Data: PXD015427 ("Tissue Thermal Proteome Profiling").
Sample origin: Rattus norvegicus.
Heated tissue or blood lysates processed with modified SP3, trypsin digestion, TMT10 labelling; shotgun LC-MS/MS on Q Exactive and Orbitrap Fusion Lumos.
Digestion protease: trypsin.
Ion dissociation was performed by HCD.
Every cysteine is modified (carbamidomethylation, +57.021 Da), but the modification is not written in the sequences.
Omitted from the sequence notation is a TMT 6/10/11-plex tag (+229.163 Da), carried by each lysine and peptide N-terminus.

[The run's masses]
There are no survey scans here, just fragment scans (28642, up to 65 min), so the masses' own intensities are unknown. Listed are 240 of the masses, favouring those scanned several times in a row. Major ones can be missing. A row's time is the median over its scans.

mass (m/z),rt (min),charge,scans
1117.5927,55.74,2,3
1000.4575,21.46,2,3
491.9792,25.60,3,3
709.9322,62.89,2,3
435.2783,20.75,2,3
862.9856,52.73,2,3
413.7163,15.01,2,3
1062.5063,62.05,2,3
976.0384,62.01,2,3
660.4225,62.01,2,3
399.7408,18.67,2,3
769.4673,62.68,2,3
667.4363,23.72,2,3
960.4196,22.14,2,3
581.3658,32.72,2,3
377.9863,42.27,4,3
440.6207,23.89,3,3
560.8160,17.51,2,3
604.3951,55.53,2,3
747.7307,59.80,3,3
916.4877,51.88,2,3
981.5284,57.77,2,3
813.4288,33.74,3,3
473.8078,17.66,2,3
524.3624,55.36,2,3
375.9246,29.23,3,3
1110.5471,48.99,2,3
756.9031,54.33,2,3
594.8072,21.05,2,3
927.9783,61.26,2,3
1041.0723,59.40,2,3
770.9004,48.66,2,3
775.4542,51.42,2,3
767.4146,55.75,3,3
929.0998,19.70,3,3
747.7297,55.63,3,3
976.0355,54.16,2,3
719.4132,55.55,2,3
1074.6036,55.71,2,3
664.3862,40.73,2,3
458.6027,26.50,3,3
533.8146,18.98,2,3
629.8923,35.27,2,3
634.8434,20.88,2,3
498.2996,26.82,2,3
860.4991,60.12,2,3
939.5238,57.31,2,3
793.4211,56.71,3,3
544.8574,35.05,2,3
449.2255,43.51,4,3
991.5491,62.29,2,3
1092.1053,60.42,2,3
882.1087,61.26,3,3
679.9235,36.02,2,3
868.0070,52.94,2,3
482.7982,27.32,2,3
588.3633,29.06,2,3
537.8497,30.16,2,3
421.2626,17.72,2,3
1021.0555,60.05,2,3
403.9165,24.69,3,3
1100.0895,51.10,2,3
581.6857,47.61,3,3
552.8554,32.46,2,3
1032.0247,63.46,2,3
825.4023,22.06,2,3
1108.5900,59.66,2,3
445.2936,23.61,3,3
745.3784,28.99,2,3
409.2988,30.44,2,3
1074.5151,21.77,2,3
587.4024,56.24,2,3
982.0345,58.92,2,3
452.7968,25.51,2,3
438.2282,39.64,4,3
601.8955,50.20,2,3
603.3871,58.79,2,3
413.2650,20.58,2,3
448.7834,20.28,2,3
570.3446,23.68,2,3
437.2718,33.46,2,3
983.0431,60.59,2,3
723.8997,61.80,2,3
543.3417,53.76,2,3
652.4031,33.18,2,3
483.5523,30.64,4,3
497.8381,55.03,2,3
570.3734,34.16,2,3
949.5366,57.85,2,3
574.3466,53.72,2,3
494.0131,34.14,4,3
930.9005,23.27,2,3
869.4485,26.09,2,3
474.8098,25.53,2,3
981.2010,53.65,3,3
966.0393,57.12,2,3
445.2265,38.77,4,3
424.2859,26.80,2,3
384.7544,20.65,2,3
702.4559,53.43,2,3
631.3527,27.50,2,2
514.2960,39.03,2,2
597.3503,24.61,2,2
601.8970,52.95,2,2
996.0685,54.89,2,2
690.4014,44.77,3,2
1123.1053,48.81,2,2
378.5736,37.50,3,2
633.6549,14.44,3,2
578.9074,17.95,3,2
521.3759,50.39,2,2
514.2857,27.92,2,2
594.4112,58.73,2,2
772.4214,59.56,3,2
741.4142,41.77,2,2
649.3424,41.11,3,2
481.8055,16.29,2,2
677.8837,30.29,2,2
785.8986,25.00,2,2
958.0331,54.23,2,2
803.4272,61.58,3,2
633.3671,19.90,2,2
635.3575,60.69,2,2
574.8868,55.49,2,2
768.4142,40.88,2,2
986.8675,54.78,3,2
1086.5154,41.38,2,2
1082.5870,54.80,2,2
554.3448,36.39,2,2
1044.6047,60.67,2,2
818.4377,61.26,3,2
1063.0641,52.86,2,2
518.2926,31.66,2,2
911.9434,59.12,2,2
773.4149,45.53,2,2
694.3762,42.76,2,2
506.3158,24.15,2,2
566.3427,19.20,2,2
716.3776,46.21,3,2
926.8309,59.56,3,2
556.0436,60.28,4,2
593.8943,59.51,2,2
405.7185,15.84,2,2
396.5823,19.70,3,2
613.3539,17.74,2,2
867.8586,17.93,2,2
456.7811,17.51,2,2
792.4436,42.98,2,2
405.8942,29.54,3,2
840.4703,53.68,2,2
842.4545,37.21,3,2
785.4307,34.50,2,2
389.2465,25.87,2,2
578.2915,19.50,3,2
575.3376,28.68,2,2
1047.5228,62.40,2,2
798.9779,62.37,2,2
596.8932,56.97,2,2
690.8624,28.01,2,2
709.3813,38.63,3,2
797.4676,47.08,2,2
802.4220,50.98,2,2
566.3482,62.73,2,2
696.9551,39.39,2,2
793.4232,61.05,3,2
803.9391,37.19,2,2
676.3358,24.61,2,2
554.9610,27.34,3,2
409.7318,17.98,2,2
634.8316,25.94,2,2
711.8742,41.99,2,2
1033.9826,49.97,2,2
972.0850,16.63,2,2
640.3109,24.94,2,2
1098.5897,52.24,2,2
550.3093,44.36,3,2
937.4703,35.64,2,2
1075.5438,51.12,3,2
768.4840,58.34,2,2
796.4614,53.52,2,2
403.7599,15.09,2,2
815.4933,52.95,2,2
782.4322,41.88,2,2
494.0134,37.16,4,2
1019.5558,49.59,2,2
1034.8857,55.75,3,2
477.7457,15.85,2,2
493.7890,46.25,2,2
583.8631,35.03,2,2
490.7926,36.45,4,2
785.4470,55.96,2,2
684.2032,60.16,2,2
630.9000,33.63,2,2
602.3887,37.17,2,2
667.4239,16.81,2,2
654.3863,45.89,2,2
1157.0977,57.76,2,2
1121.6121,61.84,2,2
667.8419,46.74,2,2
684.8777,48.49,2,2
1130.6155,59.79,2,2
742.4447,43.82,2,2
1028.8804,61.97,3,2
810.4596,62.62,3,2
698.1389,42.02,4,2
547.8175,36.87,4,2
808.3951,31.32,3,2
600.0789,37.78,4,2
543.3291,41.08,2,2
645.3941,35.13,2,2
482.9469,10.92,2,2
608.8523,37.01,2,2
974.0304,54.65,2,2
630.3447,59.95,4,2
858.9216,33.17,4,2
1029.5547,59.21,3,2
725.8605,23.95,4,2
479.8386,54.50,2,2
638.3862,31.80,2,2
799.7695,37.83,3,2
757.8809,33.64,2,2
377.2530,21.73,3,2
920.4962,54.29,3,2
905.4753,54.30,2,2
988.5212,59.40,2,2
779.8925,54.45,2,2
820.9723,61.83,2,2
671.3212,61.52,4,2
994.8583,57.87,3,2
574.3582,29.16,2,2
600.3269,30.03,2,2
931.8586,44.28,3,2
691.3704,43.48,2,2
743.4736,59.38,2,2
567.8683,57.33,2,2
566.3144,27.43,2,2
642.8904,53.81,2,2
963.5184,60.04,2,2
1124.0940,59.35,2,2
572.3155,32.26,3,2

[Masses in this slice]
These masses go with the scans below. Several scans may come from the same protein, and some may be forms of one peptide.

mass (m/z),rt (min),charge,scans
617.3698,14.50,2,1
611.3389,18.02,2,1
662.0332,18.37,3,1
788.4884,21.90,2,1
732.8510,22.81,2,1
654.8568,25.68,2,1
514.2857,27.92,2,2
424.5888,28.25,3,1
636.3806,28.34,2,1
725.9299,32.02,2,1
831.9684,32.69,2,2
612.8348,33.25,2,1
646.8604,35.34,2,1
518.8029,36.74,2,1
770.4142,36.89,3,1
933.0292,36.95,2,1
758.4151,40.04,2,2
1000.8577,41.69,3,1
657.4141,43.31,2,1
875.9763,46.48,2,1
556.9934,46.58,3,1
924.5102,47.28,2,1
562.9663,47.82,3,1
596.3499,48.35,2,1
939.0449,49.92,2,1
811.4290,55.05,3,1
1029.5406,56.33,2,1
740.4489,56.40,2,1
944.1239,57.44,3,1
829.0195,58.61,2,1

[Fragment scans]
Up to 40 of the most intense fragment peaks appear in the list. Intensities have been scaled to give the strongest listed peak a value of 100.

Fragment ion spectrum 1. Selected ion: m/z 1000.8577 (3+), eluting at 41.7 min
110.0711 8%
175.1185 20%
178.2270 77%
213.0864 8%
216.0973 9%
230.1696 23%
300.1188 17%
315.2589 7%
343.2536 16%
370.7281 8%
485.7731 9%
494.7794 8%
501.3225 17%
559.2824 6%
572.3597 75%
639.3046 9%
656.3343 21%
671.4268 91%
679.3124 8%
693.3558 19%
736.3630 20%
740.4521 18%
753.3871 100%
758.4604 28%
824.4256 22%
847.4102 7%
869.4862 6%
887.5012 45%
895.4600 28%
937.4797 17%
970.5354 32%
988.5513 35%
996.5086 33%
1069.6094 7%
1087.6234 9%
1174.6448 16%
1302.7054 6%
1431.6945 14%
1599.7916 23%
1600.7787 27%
Plausible peptides: {"LSAAVSETVSQVPAPSNHTAAPPPGTER": "99%"}
Labelled peaks:
| m/z | ion |
|---|---|
| 110.0711 | imm H |
| 175.1185 | y1 |
| 216.0973 | int SQ |
| 230.1696 | tag ion |
| 315.2589 | a1 |
| 343.2536 | b1 |
| 501.3225 | b3 |
| 559.2824 | y5 |
| 572.3597 | b4 |
| 639.3046 | y6-NH3 |
| 656.3343 | y6 |
| 671.4268 | b5 |
| 736.3630 | y7-NH3 |
| 740.4521 | b6-H2O |
| 753.3871 | y7 |
| 758.4604 | b6 |
| 824.4256 | y8 |
| 869.4862 | b7-H2O |
| 887.5012 | b7 |
| 895.4600 | y9 |
| 970.5354 | b8-H2O |
| 988.5513 | b8 |
| 996.5086 | y10 |
| 1069.6094 | b9-H2O |
| 1087.6234 | b9 |
| 1174.6448 | b10 |
| 1302.7054 | b11 |
| 1431.6945 | y14 |
| 1599.7916 | y16 |

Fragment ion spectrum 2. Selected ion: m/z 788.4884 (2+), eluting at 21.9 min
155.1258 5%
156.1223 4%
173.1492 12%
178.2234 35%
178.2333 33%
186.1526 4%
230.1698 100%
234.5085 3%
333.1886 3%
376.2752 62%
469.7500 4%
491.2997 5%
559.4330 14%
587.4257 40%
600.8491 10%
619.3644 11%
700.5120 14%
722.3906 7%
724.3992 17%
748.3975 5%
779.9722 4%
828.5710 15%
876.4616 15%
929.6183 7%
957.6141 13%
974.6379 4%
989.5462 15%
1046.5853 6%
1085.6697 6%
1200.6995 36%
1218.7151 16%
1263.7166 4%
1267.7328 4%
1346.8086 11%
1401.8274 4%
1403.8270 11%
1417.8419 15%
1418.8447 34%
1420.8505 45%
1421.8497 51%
Plausible peptides: {"KLQEQDK": "99%"}
Labelled peaks:
| m/z | ion |
|---|---|
| 230.1698 | tag ion |
| 376.2752 | y1 |
| 491.2997 | y2 |
| 559.4330 | a1 |
| 587.4257 | b1 |
| 600.8491 | b6++ |
| 619.3644 | y3 |
| 700.5120 | b2 |
| 748.3975 | y4 |
| 779.9722 | precursor-NH3++ |
| 828.5710 | b3 |
| 876.4616 | y5 |
| 929.6183 | a4 |
| 957.6141 | b4 |
| 989.5462 | y6 |
| 1085.6697 | b5 |
| 1200.6995 | b6 |

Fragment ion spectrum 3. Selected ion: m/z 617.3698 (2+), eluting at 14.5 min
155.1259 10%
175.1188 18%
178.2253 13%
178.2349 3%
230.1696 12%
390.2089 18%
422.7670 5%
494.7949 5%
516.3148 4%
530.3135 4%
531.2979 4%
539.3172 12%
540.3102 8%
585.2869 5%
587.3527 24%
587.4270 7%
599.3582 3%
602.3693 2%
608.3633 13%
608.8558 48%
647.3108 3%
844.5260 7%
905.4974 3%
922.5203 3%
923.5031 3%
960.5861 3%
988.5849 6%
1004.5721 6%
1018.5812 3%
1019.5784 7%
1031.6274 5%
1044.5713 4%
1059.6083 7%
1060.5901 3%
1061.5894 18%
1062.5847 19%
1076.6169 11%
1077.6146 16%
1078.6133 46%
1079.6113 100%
Plausible peptides: {"KQEGSAR": "90%"}
Labelled peaks:
| m/z | ion |
|---|---|
| 175.1188 | y1 |
| 230.1696 | tag ion |
| 390.2089 | y4 |
| 494.7949 | b5++ |
| 530.3135 | b6++ |
| 587.4270 | b1 |
| 608.3633 | precursor-H2O++ |
| 608.8558 | precursor-NH3++ |
| 647.3108 | y6 |
| 844.5260 | b3 |
| 960.5861 | a5 |
| 988.5849 | b5 |

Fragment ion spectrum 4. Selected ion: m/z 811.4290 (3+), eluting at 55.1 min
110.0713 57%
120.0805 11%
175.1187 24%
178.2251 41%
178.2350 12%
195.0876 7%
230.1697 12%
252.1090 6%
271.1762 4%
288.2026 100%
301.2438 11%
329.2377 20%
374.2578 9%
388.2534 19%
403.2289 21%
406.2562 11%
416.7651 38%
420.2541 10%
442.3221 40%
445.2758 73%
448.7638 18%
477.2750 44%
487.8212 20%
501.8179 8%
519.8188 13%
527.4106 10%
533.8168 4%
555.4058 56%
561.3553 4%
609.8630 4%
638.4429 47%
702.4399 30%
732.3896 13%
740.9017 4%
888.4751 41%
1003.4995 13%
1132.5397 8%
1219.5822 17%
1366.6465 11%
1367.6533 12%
Plausible peptides: {"VLIM(+15.99)HGGLFSEDGVTLDDIR": "99%"}
Labelled peaks:
| m/z | ion |
|---|---|
| 110.0713 | imm H |
| 120.0805 | imm F |
| 175.1187 | y1 |
| 195.0876 | int HG |
| 230.1697 | tag ion |
| 252.1090 | int HGG |
| 271.1762 | y2-NH3 |
| 288.2026 | y2 |
| 301.2438 | a1 |
| 329.2377 | b1 |
| 403.2289 | y3 |
| 420.2541 | b5++ |
| 442.3221 | b2 |
| 448.7638 | b6++ |
| 477.2750 | b7++ |
| 527.4106 | a3 |
| 533.8168 | b8++ |
| 555.4058 | b3 |
| 638.4429 | b4-CH4SO |
| 702.4399 | b4 |
| 732.3896 | y6 |
| 888.4751 | y8 |
| 1003.4995 | y9 |
| 1132.5397 | y10 |
| 1219.5822 | y11 |
| 1366.6465 | y12 |
| 1367.6533 | y12 isotope |

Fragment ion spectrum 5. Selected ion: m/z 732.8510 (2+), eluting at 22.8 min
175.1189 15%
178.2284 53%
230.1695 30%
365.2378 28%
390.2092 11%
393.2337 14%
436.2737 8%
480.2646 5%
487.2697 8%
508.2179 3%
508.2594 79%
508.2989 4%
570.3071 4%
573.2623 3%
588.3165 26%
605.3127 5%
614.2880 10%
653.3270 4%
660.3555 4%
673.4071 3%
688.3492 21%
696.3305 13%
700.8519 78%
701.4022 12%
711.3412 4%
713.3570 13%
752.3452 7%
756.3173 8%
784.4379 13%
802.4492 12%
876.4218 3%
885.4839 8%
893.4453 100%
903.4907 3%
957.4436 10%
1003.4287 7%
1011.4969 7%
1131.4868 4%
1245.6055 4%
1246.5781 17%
Plausible peptides: {"YDPM(+15.99)PPESQR": "99%"}
Labelled peaks:
| m/z | ion |
|---|---|
| 175.1189 | y1 |
| 230.1695 | tag ion |
| 365.2378 | a1 |
| 390.2092 | y3 |
| 393.2337 | b1 |
| 480.2646 | a2 |
| 508.2594 | b2 |
| 605.3127 | b3 |
| 688.3492 | b4-CH4SO |
| 696.3305 | y6-NH3 |
| 700.8519 | precursor-CH4SO++ |
| 713.3570 | y6 |
| 752.3452 | b4 |
| 893.4453 | y8-CH4SO |
| 957.4436 | y8 |
| 1011.4969 | b7-CH4SO |

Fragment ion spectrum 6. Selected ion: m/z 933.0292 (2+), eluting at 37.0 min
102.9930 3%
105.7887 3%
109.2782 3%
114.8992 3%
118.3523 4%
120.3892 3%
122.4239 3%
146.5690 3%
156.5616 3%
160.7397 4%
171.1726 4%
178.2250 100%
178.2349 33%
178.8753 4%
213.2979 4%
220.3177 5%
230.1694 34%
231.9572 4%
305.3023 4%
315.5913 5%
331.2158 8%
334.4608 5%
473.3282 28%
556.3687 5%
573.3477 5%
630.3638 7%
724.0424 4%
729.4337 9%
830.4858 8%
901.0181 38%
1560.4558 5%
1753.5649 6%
Plausible peptides: {"TIEGVTVTSQM(+15.99)PK": "99%"}
Labelled peaks:
| m/z | ion |
|---|---|
| 230.1694 | tag ion |
| 331.2158 | b1 |
| 473.3282 | y2 |
| 556.3687 | y3-CH4SO |
| 573.3477 | b3 |
| 630.3638 | b4 |
| 729.4337 | b5 |
| 830.4858 | b6 |

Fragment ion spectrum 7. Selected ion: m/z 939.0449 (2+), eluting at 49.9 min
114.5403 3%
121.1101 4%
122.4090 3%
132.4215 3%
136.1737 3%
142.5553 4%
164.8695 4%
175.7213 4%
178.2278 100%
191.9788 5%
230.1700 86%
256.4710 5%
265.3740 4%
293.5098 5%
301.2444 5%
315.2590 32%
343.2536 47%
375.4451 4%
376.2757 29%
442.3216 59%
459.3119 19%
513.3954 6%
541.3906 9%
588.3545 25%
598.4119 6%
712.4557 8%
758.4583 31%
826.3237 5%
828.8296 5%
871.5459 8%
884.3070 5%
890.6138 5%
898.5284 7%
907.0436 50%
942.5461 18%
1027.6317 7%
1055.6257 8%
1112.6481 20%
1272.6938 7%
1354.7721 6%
Plausible peptides: {"LVVGNTEIGIEM(+15.99)K": "99%"}
Labelled peaks:
| m/z | ion |
|---|---|
| 230.1700 | tag ion |
| 315.2590 | a1 |
| 343.2536 | b1 |
| 376.2757 | y1 |
| 442.3216 | b2 |
| 459.3119 | y2-CH4SO |
| 513.3954 | a3 |
| 541.3906 | b3 |
| 588.3545 | y3-CH4SO |
| 598.4119 | b4 |
| 712.4557 | b5 |
| 758.4583 | y5-CH4SO |
| 871.5459 | y6-CH4SO |
| 907.0436 | precursor-CH4SO++ |
| 942.5461 | b7 |
| 1027.6317 | a8 |
| 1055.6257 | b8 |
| 1112.6481 | b9 |
| 1272.6938 | y10-CH4SO |
| 1354.7721 | b11 |

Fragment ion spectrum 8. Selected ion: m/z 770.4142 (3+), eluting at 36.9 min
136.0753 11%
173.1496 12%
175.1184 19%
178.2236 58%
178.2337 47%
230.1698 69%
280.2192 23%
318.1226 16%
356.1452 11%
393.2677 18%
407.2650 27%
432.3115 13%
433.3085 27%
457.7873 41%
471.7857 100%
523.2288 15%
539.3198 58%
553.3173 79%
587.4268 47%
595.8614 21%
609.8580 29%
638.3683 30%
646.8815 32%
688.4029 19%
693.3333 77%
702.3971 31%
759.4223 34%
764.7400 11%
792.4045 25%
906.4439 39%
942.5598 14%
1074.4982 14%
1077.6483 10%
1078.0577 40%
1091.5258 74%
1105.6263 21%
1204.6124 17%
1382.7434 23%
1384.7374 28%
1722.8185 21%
Plausible peptides: {"KPEEYIGQNVGLSTCR": "99%"}
Labelled peaks:
| m/z | ion |
|---|---|
| 136.0753 | imm Y |
| 175.1184 | y1 |
| 230.1698 | tag ion |
| 318.1226 | y2-NH3 |
| 356.1452 | int PEE |
| 407.2650 | b3++ |
| 471.7857 | b4++ |
| 523.2288 | y4 |
| 553.3173 | b5++ |
| 587.4268 | b1 |
| 609.8580 | b6++ |
| 638.3683 | b7++ |
| 693.3333 | y6 |
| 702.3971 | b8++ |
| 759.4223 | b9++ |
| 764.7400 | precursor-NH3+++ |
| 792.4045 | y7 |
| 906.4439 | y8 |
| 942.5598 | b4 |
| 1074.4982 | y10-NH3 |
| 1091.5258 | y10 |
| 1105.6263 | b5 |
| 1204.6124 | y11 |
| 1722.8185 | y15 |

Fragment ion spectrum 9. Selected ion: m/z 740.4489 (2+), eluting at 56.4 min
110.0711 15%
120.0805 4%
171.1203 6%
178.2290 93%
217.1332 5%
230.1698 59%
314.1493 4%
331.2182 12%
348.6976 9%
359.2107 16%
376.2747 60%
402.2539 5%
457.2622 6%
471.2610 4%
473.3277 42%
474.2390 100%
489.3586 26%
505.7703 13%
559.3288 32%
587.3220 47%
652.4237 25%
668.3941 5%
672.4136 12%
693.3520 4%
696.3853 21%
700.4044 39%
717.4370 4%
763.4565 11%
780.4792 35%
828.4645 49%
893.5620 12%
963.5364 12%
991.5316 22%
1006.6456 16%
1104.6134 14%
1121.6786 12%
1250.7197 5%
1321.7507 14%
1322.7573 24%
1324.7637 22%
Plausible peptides: {"EDLIQYLK": "90%"}
Labelled peaks:
| m/z | ion |
|---|---|
| 230.1698 | tag ion |
| 331.2182 | a1 |
| 359.2107 | b1 |
| 376.2747 | y1 |
| 474.2390 | b2 |
| 489.3586 | y2 |
| 559.3288 | a3 |
| 587.3220 | b3 |
| 652.4237 | y3 |
| 672.4136 | a4 |
| 700.4044 | b4 |
| 763.4565 | y4-NH3 |
| 780.4792 | y4 |
| 828.4645 | b5 |
| 893.5620 | y5 |
| 963.5364 | a6 |
| 991.5316 | b6 |
| 1006.6456 | y6 |
| 1104.6134 | b7 |
| 1121.6786 | y7 |

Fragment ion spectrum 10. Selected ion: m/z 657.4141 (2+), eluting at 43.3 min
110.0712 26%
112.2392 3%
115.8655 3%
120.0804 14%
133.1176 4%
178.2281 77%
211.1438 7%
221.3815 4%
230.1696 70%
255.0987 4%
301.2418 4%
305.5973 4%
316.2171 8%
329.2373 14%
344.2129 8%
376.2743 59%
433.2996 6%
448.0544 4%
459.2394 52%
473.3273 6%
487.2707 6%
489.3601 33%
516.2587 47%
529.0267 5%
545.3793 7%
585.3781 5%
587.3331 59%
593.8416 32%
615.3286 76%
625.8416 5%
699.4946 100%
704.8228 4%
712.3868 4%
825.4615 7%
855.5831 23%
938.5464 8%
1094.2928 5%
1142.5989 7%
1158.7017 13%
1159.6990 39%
Plausible peptides: {"NN(+0.98)GVPILK": "99%"}
Labelled peaks:
| m/z | ion |
|---|---|
| 211.1438 | int PI |
| 230.1696 | tag ion |
| 316.2171 | a1 |
| 344.2129 | b1 |
| 376.2743 | y1 |
| 459.2394 | b2 |
| 489.3601 | y2 |
| 516.2587 | b3 |
| 587.3331 | a4 |
| 615.3286 | b4 |
| 699.4946 | y4 |
| 712.3868 | b5 |
| 825.4615 | b6 |
| 855.5831 | y6 |
| 938.5464 | b7 |

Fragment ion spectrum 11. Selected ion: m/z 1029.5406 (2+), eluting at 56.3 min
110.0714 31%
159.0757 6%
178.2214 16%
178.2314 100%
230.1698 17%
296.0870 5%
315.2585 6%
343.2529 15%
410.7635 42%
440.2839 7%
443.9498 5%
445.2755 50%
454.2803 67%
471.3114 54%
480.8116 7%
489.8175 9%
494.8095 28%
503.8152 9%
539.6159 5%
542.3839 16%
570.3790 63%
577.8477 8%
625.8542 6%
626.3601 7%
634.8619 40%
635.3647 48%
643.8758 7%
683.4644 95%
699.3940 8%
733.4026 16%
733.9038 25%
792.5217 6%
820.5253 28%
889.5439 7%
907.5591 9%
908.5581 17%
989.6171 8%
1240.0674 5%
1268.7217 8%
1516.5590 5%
Plausible peptides: {"IQVLHSVFDQSAELNE": "90%"}
Labelled peaks:
| m/z | ion |
|---|---|
| 110.0714 | imm H |
| 159.0757 | int SA |
| 230.1698 | tag ion |
| 315.2585 | a1 |
| 343.2529 | b1 |
| 454.2803 | b2-NH3 |
| 471.3114 | b2 |
| 542.3839 | a3 |
| 570.3790 | b3 |
| 625.8542 | b9-H2O++ |
| 626.3601 | b9-H2O++ isotope |
| 634.8619 | b9++ |
| 635.3647 | b9++ isotope |
| 683.4644 | b4 |
| 733.4026 | b11-H2O++ |
| 733.9038 | b11-NH3++ |
| 820.5253 | b5 |
| 889.5439 | b6-H2O |
| 907.5591 | b6 |
| 1268.7217 | b9 |

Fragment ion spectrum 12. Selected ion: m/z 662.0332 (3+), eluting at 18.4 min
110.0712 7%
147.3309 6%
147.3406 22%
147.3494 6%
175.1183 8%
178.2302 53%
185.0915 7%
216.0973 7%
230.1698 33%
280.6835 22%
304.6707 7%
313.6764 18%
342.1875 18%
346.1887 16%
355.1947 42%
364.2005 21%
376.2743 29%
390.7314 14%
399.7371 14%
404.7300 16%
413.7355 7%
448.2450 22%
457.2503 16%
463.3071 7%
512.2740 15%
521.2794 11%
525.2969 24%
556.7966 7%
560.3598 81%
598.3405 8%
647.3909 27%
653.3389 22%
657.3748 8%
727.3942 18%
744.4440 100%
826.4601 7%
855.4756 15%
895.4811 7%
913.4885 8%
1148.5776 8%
Plausible peptides: {"SAHTTVSQAQPSPSK": "99%"}
Labelled peaks:
| m/z | ion |
|---|---|
| 110.0712 | imm H |
| 185.0915 | int PS |
| 216.0973 | int SQ |
| 230.1698 | tag ion |
| 280.6835 | y3++ |
| 304.6707 | b4-H2O++ |
| 313.6764 | b4++ |
| 355.1947 | b5-H2O++ |
| 364.2005 | b5++ |
| 376.2743 | y1 |
| 404.7300 | b6-H2O++ |
| 413.7355 | b6++ |
| 448.2450 | b7-H2O++ |
| 457.2503 | b7++ |
| 463.3071 | y2 |
| 512.2740 | b8-H2O++ |
| 521.2794 | b8++ |
| 525.2969 | b3 |
| 556.7966 | b9++ |
| 560.3598 | y3 |
| 647.3909 | y4 |
| 727.3942 | b5 |
| 744.4440 | y5 |
| 826.4601 | b6 |
| 855.4756 | y6-NH3 |
| 895.4811 | b7-H2O |
| 913.4885 | b7 |

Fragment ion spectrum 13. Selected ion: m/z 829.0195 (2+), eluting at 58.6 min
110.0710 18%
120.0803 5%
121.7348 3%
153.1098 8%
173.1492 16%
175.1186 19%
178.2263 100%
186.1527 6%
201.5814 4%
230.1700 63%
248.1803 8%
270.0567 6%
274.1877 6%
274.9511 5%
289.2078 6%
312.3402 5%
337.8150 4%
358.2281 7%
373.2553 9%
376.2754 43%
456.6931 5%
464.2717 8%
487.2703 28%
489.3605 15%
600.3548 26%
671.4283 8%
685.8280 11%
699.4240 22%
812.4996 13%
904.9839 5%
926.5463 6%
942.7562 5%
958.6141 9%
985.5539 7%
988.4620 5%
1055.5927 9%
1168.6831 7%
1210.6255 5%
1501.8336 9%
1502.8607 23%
Plausible peptides: {"QELVLNELIK": "99%"}
Labelled peaks:
| m/z | ion |
|---|---|
| 230.1700 | tag ion |
| 358.2281 | b1 |
| 376.2754 | y1 |
| 487.2703 | b2 |
| 489.3605 | y2 |
| 600.3548 | b3 |
| 671.4283 | a4 |
| 699.4240 | b4 |
| 812.4996 | b5 |
| 926.5463 | b6 |
| 958.6141 | y6 |
| 1055.5927 | b7 |
| 1168.6831 | b8 |

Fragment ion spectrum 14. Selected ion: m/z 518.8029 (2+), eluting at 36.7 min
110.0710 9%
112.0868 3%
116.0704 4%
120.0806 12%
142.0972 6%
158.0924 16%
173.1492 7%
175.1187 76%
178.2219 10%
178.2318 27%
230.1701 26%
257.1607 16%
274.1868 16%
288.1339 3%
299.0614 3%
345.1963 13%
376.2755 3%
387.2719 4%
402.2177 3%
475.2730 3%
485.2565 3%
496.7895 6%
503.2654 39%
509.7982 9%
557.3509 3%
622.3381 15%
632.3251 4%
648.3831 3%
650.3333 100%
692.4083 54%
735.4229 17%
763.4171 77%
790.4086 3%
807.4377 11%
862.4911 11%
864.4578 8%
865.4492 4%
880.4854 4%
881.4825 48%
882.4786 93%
Plausible peptides: {"DGTFLVR": "99%"}
Labelled peaks:
| m/z | ion |
|---|---|
| 112.0868 | imm R-NH3 |
| 120.0806 | imm F |
| 158.0924 | y1-NH3 |
| 175.1187 | y1 |
| 230.1701 | tag ion |
| 257.1607 | y2-NH3 |
| 274.1868 | y2 |
| 345.1963 | b1 |
| 387.2719 | y3 |
| 402.2177 | b2 |
| 475.2730 | a3 |
| 485.2565 | b3-H2O |
| 503.2654 | b3 |
| 509.7982 | precursor-H2O++ |
| 622.3381 | a4 |
| 632.3251 | b4-H2O |
| 650.3333 | b4 |
| 692.4083 | y6 |
| 735.4229 | a5 |
| 763.4171 | b5 |
| 862.4911 | b6 |

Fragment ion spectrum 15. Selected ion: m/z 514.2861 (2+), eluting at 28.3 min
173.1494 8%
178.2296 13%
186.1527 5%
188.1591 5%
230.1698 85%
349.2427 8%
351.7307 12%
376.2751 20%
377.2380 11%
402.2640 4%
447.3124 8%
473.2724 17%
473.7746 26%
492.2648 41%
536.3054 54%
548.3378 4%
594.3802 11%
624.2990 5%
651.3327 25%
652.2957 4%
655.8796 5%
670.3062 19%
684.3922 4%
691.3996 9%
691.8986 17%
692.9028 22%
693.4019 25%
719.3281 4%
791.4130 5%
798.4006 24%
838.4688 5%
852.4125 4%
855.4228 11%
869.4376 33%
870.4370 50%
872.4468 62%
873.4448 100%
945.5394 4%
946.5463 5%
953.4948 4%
Plausible peptides: no confident match

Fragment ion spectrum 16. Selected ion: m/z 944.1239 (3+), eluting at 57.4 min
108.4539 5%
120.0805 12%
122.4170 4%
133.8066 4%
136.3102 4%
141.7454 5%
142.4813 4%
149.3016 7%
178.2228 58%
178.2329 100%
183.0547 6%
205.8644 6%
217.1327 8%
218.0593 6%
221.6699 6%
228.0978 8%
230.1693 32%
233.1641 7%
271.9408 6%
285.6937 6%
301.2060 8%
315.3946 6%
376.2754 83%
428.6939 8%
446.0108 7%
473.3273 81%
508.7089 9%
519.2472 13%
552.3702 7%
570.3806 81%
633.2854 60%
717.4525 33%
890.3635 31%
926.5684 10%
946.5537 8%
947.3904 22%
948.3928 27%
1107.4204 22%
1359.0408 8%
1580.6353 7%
Plausible peptides: {"ECNPCGCTGSEVSSVFIFPPK": "99%"}
Labelled peaks:
| m/z | ion |
|---|---|
| 120.0805 | imm F |
| 218.0593 | int CG |
| 230.1693 | tag ion |
| 285.6937 | y3++ |
| 376.2754 | y1 |
| 473.3273 | y2 |
| 519.2472 | b2 |
| 552.3702 | y3-H2O |
| 570.3806 | y3 |
| 633.2854 | b3 |
| 717.4525 | y4 |
| 890.3635 | b5 |
| 947.3904 | b6 |
| 1107.4204 | b7 |
| 1580.6353 | b12 |

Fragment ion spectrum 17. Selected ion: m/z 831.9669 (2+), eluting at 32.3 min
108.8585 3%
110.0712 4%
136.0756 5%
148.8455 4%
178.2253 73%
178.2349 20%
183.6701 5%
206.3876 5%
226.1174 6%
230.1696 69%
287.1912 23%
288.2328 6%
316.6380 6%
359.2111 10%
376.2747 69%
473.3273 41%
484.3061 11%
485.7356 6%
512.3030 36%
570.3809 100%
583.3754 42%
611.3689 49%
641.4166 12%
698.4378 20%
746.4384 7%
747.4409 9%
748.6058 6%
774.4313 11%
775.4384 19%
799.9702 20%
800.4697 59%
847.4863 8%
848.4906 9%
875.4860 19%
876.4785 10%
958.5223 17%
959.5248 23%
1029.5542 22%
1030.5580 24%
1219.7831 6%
Plausible peptides: {"GPQVYTM(+15.99)APPK": "99%"}
Labelled peaks:
| m/z | ion |
|---|---|
| 136.0756 | imm Y |
| 226.1174 | int PQ |
| 230.1696 | tag ion |
| 287.1912 | b1 |
| 376.2747 | y1 |
| 473.3273 | y2 |
| 484.3061 | a3 |
| 512.3030 | b3 |
| 570.3809 | y3 |
| 583.3754 | a4 |
| 611.3689 | b4 |
| 641.4166 | y4 |
| 746.4384 | a5 |
| 774.4313 | b5 |
| 799.9702 | precursor-CH4SO++ |
| 847.4863 | a6 |
| 875.4860 | b6 |
| 958.5223 | b7-CH4SO |
| 1029.5542 | b8-CH4SO |
| 1030.5580 | b8-CH4SO isotope |

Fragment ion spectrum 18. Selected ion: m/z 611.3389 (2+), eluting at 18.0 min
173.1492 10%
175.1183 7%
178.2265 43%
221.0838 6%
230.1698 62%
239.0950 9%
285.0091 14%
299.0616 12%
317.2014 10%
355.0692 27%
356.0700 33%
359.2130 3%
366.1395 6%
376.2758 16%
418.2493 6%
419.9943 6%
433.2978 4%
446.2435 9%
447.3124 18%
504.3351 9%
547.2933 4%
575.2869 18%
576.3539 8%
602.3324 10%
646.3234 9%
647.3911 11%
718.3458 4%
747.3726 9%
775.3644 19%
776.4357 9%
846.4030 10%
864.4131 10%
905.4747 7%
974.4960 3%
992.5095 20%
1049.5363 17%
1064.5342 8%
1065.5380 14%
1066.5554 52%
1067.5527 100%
Plausible peptides: {"SEEAEAK": "99%"}
Labelled peaks:
| m/z | ion |
|---|---|
| 230.1698 | tag ion |
| 317.2014 | b1 |
| 376.2758 | y1 |
| 418.2493 | a2 |
| 446.2435 | b2 |
| 447.3124 | y2 |
| 547.2933 | a3 |
| 575.2869 | b3 |
| 576.3539 | y3 |
| 602.3324 | precursor-H2O++ |
| 646.3234 | b4 |
| 647.3911 | y4 |
| 747.3726 | a5 |
| 775.3644 | b5 |
| 776.4357 | y5 |
| 846.4030 | b6 |
| 905.4747 | y6 |

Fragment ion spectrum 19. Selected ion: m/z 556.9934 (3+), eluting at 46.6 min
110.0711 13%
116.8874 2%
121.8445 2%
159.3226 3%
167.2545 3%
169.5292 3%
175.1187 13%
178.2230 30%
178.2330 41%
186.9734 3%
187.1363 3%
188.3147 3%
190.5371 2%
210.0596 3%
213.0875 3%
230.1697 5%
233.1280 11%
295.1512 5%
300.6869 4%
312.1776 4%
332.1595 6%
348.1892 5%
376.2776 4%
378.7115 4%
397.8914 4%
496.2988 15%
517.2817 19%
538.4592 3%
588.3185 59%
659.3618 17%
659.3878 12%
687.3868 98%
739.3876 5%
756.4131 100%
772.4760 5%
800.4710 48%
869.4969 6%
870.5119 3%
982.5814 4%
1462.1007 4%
Plausible peptides: {"GTEAVIIPYALHR": "99%"}
Labelled peaks:
| m/z | ion |
|---|---|
| 110.0711 | imm H |
| 175.1187 | y1 |
| 230.1697 | tag ion |
| 295.1512 | y2-NH3 |
| 312.1776 | y2 |
| 332.1595 | int PYA |
| 348.1892 | int YAL |
| 378.7115 | y6++ |
| 496.2988 | y4 |
| 517.2817 | b3 |
| 588.3185 | b4 |
| 659.3618 | y5 |
| 659.3878 | a5 |
| 687.3868 | b5 |
| 739.3876 | y6-NH3 |
| 756.4131 | y6 |
| 772.4760 | a6 |
| 800.4710 | b6 |
| 869.4969 | y7 |
| 982.5814 | y8 |

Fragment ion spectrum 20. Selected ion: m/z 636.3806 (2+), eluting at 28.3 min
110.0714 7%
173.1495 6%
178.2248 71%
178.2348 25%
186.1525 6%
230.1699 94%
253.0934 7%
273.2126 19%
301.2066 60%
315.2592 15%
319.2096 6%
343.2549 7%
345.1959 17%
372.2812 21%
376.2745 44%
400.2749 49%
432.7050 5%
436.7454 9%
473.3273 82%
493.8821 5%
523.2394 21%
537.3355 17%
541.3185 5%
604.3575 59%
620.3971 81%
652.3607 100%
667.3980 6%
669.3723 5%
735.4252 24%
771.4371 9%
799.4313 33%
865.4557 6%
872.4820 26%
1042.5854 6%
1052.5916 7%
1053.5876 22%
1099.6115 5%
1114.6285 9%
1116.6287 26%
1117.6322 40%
Plausible peptides: {"AVHDFPK": "99%"}
Labelled peaks:
| m/z | ion |
|---|---|
| 110.0714 | imm H |
| 230.1699 | tag ion |
| 253.0934 | int HD |
| 273.2126 | a1 |
| 301.2066 | b1 |
| 372.2812 | a2 |
| 376.2745 | y1 |
| 400.2749 | b2 |
| 436.7454 | y5++ |
| 473.3273 | y2 |
| 537.3355 | b3 |
| 620.3971 | y3 |
| 652.3607 | b4 |
| 735.4252 | y4 |
| 771.4371 | a5 |
| 799.4313 | b5 |
| 872.4820 | y5 |

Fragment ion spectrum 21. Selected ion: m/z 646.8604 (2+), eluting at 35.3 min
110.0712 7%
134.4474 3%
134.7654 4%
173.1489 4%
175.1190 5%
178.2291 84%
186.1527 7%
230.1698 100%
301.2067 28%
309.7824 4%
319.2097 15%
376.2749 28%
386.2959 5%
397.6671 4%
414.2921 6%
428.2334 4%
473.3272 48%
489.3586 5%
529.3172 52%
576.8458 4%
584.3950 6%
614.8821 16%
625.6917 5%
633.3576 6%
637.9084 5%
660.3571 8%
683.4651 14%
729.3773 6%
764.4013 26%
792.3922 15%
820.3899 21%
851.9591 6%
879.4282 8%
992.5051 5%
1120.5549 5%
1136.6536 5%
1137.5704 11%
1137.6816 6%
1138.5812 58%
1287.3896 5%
Plausible peptides: {"AIDMCPK": "99%"}
Labelled peaks:
| m/z | ion |
|---|---|
| 230.1698 | tag ion |
| 301.2067 | b1 |
| 376.2749 | y1 |
| 386.2959 | a2 |
| 414.2921 | b2 |
| 473.3272 | y2 |
| 529.3172 | b3 |
| 633.3576 | y3 |
| 660.3571 | b4 |
| 764.4013 | y4 |
| 792.3922 | a5 |
| 820.3899 | b5 |
| 879.4282 | y5 |
| 992.5051 | y6 |

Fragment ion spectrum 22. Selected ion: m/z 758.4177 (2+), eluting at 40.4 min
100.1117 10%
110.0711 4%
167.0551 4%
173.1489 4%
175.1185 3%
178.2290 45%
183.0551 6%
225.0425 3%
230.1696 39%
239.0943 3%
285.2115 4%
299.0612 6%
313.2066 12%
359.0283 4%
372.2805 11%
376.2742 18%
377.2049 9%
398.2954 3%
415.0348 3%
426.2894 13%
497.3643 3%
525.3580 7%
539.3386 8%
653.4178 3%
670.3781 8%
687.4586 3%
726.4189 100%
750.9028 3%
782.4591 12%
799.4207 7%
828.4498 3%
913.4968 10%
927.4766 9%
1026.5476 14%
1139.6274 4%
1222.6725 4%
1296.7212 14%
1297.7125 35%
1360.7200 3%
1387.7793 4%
Plausible peptides: {"M(+15.99)IVQEMYK": "99%"}
Labelled peaks:
| m/z | ion |
|---|---|
| 230.1696 | tag ion |
| 376.2742 | y1 |
| 377.2049 | b1 |
| 426.2894 | b2-CH4SO |
| 525.3580 | b3-CH4SO |
| 539.3386 | y2 |
| 653.4178 | b4-CH4SO |
| 670.3781 | y3 |
| 726.4189 | precursor-CH4SO++ |
| 782.4591 | b5-CH4SO |
| 799.4207 | y4 |
| 828.4498 | b5-H2O |
| 913.4968 | b6-CH4SO |
| 927.4766 | y5 |
| 1026.5476 | y6 |
| 1139.6274 | y7 |

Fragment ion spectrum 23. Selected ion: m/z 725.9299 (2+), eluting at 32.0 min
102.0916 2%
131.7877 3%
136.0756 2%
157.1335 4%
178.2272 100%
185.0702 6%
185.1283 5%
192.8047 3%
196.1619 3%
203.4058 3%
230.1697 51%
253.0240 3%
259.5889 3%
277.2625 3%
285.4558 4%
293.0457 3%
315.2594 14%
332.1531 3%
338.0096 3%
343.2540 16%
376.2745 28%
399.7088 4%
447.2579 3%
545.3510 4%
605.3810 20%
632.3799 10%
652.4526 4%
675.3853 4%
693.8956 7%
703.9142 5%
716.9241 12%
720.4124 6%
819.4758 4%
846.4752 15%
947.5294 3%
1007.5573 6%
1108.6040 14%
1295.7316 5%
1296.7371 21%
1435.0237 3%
Plausible peptides: {"LTTSVDTQK": "99%"}
Labelled peaks:
| m/z | ion |
|---|---|
| 230.1697 | tag ion |
| 315.2594 | a1 |
| 343.2540 | b1 |
| 376.2745 | y1 |
| 545.3510 | b3 |
| 605.3810 | y3 |
| 632.3799 | b4 |
| 716.9241 | precursor-H2O++ |
| 720.4124 | y4 |
| 819.4758 | y5 |
| 846.4752 | b6 |
| 947.5294 | b7 |
| 1007.5573 | y7 |
| 1108.6040 | y8 |

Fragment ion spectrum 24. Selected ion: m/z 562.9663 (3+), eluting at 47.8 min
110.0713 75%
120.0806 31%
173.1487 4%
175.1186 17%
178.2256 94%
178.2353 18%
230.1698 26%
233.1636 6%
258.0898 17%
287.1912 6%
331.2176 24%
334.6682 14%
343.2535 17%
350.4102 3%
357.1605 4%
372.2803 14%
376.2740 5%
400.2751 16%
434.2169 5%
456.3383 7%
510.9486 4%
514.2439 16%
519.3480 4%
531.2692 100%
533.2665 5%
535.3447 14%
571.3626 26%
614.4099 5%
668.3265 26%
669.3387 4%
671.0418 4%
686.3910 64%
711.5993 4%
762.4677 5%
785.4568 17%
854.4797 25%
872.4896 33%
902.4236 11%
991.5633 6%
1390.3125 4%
Plausible peptides: {"LLDDVSFHPCVR": "99%"}
Labelled peaks:
| m/z | ion |
|---|---|
| 110.0713 | imm H |
| 120.0806 | imm F |
| 175.1186 | y1 |
| 230.1698 | tag ion |
| 258.0898 | int PC |
| 334.6682 | y5++ |
| 343.2535 | b1 |
| 357.1605 | int PCV |
| 434.2169 | y3 |
| 456.3383 | b2 |
| 514.2439 | y4-NH3 |
| 531.2692 | y4 |
| 571.3626 | b3 |
| 668.3265 | y5 |
| 686.3910 | b4 |
| 785.4568 | b5 |
| 854.4797 | b6-H2O |
| 872.4896 | b6 |
| 902.4236 | y7 |

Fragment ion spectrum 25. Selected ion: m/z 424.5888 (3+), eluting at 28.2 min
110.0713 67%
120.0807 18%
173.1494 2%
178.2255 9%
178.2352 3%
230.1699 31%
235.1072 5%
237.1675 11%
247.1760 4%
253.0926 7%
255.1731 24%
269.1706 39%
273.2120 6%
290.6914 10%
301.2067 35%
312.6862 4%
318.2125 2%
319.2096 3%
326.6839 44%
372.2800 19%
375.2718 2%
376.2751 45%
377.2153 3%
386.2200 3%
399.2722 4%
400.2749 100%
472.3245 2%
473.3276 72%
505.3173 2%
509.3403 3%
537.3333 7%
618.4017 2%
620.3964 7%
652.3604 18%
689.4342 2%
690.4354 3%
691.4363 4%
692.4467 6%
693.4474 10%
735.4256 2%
The same neutral mass as scan 20, at another charge and at about the same time. Recurring here: scan 20's b1, b2, b3, b4, y1, y2, y3 and y4.
Plausible peptides: {"AVHDFPK": "99%"}
Labelled peaks:
| m/z | ion |
|---|---|
| 110.0713 | imm H |
| 120.0807 | imm F |
| 230.1699 | tag ion |
| 237.1675 | y2++ |
| 253.0926 | int HD |
| 269.1706 | b3++ |
| 273.2120 | a1 |
| 301.2067 | b1 |
| 326.6839 | b4++ |
| 372.2800 | a2 |
| 376.2751 | y1 |
| 400.2749 | b2 |
| 473.3276 | y2 |
| 509.3403 | a3 |
| 537.3333 | b3 |
| 620.3964 | y3 |
| 652.3604 | b4 |
| 735.4256 | y4 |

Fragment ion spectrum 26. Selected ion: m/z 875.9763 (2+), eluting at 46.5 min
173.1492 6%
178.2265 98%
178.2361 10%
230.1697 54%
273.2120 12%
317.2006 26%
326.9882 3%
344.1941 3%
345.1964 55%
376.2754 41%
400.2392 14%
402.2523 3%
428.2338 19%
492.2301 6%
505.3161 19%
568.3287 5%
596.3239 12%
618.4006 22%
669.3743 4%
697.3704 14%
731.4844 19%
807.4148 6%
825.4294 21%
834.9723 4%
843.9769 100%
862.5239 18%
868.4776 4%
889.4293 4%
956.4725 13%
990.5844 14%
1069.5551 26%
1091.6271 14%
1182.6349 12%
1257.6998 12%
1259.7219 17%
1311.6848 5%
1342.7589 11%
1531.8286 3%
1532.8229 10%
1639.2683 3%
Plausible peptides: {"DM(+15.99)PATQMLLEK": "99%"}
Labelled peaks:
| m/z | ion |
|---|---|
| 230.1697 | tag ion |
| 317.2006 | a1 |
| 345.1964 | b1 |
| 376.2754 | y1 |
| 428.2338 | b2-CH4SO |
| 492.2301 | b2 |
| 505.3161 | y2 |
| 596.3239 | b4-CH4SO |
| 618.4006 | y3 |
| 697.3704 | b5-CH4SO |
| 731.4844 | y4 |
| 825.4294 | b6-CH4SO |
| 843.9769 | precursor-CH4SO++ |
| 862.5239 | y5 |
| 889.4293 | b6 |
| 956.4725 | b7-CH4SO |
| 990.5844 | y6 |
| 1069.5551 | b8-CH4SO |
| 1091.6271 | y7 |
| 1182.6349 | b9-CH4SO |
| 1259.7219 | y9 |
| 1311.6848 | b10-CH4SO |
| 1342.7589 | y10-CH4SO |

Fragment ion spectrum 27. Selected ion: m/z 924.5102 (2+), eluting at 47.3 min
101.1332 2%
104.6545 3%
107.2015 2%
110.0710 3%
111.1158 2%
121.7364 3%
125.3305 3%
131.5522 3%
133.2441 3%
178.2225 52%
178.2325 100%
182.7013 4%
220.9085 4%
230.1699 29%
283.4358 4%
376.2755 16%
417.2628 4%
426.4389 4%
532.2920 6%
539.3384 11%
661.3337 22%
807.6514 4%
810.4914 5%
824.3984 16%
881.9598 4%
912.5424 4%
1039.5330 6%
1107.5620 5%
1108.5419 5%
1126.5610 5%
Plausible peptides: {"GGTSEYITSLAYK": "99%"}
Labelled peaks:
| m/z | ion |
|---|---|
| 230.1699 | tag ion |
| 376.2755 | y1 |
| 417.2628 | a3 |
| 532.2920 | b4 |
| 539.3384 | y2 |
| 661.3337 | b5 |
| 810.4914 | y5 |
| 824.3984 | b6 |

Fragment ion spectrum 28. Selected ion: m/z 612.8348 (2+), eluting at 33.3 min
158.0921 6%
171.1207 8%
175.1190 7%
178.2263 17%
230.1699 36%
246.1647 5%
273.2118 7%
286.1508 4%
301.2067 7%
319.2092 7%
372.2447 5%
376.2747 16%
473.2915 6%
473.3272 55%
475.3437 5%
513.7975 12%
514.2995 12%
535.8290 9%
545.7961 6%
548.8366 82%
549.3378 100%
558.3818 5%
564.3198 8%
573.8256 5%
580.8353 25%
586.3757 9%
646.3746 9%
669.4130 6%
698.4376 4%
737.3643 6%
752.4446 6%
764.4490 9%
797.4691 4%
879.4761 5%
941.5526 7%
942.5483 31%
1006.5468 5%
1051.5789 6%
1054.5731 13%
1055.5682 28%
Plausible peptides: {"AATLM(+15.99)M(+15.99)LGR": "90%"}
Labelled peaks:
| m/z | ion |
|---|---|
| 158.0921 | y1-NH3 |
| 175.1190 | y1 |
| 230.1699 | tag ion |
| 273.2118 | a1 |
| 301.2067 | b1 |
| 372.2447 | b2 |
| 473.2915 | b3 |
| 558.3818 | a4 |
| 580.8353 | precursor-CH4SO++ |
| 586.3757 | b4 |
| 669.4130 | b5-CH4SO |

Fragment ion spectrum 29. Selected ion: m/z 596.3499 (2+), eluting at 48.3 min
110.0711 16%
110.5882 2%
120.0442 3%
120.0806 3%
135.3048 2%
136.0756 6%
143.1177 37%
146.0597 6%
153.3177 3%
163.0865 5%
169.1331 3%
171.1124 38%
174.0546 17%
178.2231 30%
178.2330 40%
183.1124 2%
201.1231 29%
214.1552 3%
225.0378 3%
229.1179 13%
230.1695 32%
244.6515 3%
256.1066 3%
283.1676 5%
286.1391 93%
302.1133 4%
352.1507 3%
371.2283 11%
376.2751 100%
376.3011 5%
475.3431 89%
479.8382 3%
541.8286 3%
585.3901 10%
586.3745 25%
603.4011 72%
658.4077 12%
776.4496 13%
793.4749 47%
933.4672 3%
Plausible peptides: no reliable match

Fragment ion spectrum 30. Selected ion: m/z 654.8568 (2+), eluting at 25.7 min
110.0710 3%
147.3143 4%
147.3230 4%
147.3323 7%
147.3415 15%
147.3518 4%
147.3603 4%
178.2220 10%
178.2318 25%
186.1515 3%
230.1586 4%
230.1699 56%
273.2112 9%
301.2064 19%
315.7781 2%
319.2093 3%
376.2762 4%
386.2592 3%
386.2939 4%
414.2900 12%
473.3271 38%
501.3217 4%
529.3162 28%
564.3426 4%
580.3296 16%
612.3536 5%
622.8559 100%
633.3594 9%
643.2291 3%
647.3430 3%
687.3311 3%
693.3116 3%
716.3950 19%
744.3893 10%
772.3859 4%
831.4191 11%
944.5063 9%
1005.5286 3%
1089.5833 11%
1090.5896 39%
Relative to scan 21, the neutral mass is about 15.99 Da heavier. The peaks in common include scan 21's b1, b2, b3, y1, y2 and y3.
Plausible peptides: {"AIDM(+15.99)CPK": "99%"}
Labelled peaks:
| m/z | ion |
|---|---|
| 230.1699 | tag ion |
| 273.2112 | a1 |
| 301.2064 | b1 |
| 376.2762 | y1 |
| 386.2939 | a2 |
| 414.2900 | b2 |
| 473.3271 | y2 |
| 501.3217 | a3 |
| 529.3162 | b3 |
| 612.3536 | b4-CH4SO |
| 622.8559 | precursor-CH4SO++ |
| 633.3594 | y3 |
| 716.3950 | y4-CH4SO |
| 772.3859 | b5-CH4SO |
| 831.4191 | y5-CH4SO |
| 944.5063 | y6-CH4SO |

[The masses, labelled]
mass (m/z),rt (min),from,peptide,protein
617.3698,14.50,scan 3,KQEGSAR,Psmd3
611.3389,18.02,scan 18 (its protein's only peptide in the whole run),SEEAEAK,Ubap1 (rests on one peptide)
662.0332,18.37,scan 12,SAHTTVSQAQPSPSK,Nckipsd
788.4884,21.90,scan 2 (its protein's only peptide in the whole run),KLQEQDK,Spag7 (rests on one peptide)
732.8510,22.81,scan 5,YDPM(+15.99)PPESQR,Plcg2
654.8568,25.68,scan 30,AIDM(+15.99)CPK,Dnajc7
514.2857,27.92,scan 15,unknown,-
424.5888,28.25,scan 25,AVHDFPK,Strada
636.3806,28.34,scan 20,AVHDFPK,Strada
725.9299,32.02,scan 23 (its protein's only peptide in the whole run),LTTSVDTQK,Jmjd1c (rests on one peptide)
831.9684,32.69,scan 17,GPQVYTM(+15.99)APPK,Igg-2a
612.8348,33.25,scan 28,AATLM(+15.99)M(+15.99)LGR,Dnajc7
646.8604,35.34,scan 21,AIDMCPK,Dnajc7
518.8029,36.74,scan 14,DGTFLVR,Plcg2 (or a close relative)
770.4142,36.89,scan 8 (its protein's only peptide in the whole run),KPEEYIGQNVGLSTCR,Nmral1 (rests on one peptide)
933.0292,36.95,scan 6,TIEGVTVTSQM(+15.99)PK,Ap3m2
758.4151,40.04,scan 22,M(+15.99)IVQEMYK,Nckipsd
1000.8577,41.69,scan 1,LSAAVSETVSQVPAPSNHTAAPPPGTER,Cast
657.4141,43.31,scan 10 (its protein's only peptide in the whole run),NN(+0.98)GVPILK,C8b (rests on one peptide)
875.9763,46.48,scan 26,DM(+15.99)PATQMLLEK,Strada
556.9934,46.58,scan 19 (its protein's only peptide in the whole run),GTEAVIIPYALHR,Cyp4v2 (rests on one peptide)
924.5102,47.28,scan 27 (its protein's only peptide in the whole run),GGTSEYITSLAYK,C8b (rests on one peptide)
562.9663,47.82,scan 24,LLDDVSFHPCVR,Ap3m2
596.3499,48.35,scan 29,unknown,-
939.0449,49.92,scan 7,LVVGNTEIGIEM(+15.99)K,Xdh
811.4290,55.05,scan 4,VLIM(+15.99)HGGLFSEDGVTLDDIR,Ppp5c
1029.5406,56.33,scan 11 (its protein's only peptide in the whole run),IQVLHSVFDQSAELNE,Spata9 (rests on one peptide)
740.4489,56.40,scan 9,EDLIQYLK,Cyct
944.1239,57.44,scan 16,ECNPCGCTGSEVSSVFIFPPK,Igg-2a
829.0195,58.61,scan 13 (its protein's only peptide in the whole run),QELVLNELIK,Haus3 (rests on one peptide)

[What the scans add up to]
- Scans 5 and 14: 2 peptides of 1-phosphatidylinositol 4,5-bisphosphate phosphodiesterase gamma-2 (Plcg2, P24135). These scans cover residues 558-564 and 1048-1057 of its 1265 residues. 1 of the peptides could also come from a close relative.
- Scans 6 and 24: 2 peptides of AP-3 complex subunit mu-2 (Ap3m2, P53678). These scans cover residues 227-238 and 304-316 of its 418 residues.
- Scans 10 and 27: 2 peptides of Complement component C8 beta chain (C8b, P55314). These scans cover residues 428-440 and 509-516 of its 589 residues.
- Scans 12 and 22: 2 peptides of NCK interacting protein with SH3 domain (Nckipsd, D3ZWX4). These scans cover residues 300-314 and 754-761 of its 771 residues.
- Scans 16 and 17: 2 peptides of Ig gamma-2A chain C region (Igg-2a, P20760). These scans cover residues 101-121 and 220-230 of its 322 residues.
- Scans 20, 25 and 26: 2 peptides of STE20-related kinase adapter protein alpha (Strada, Q7TNZ6). These scans cover residues 191-197 and 243-253 of its 393 residues.
- Scans 21, 28 and 30: 2 peptides of DnaJ homolog subfamily C member 7 (Dnajc7, A0A0G2K435). These scans cover residues 139-145 and 154-162 of its 579 residues.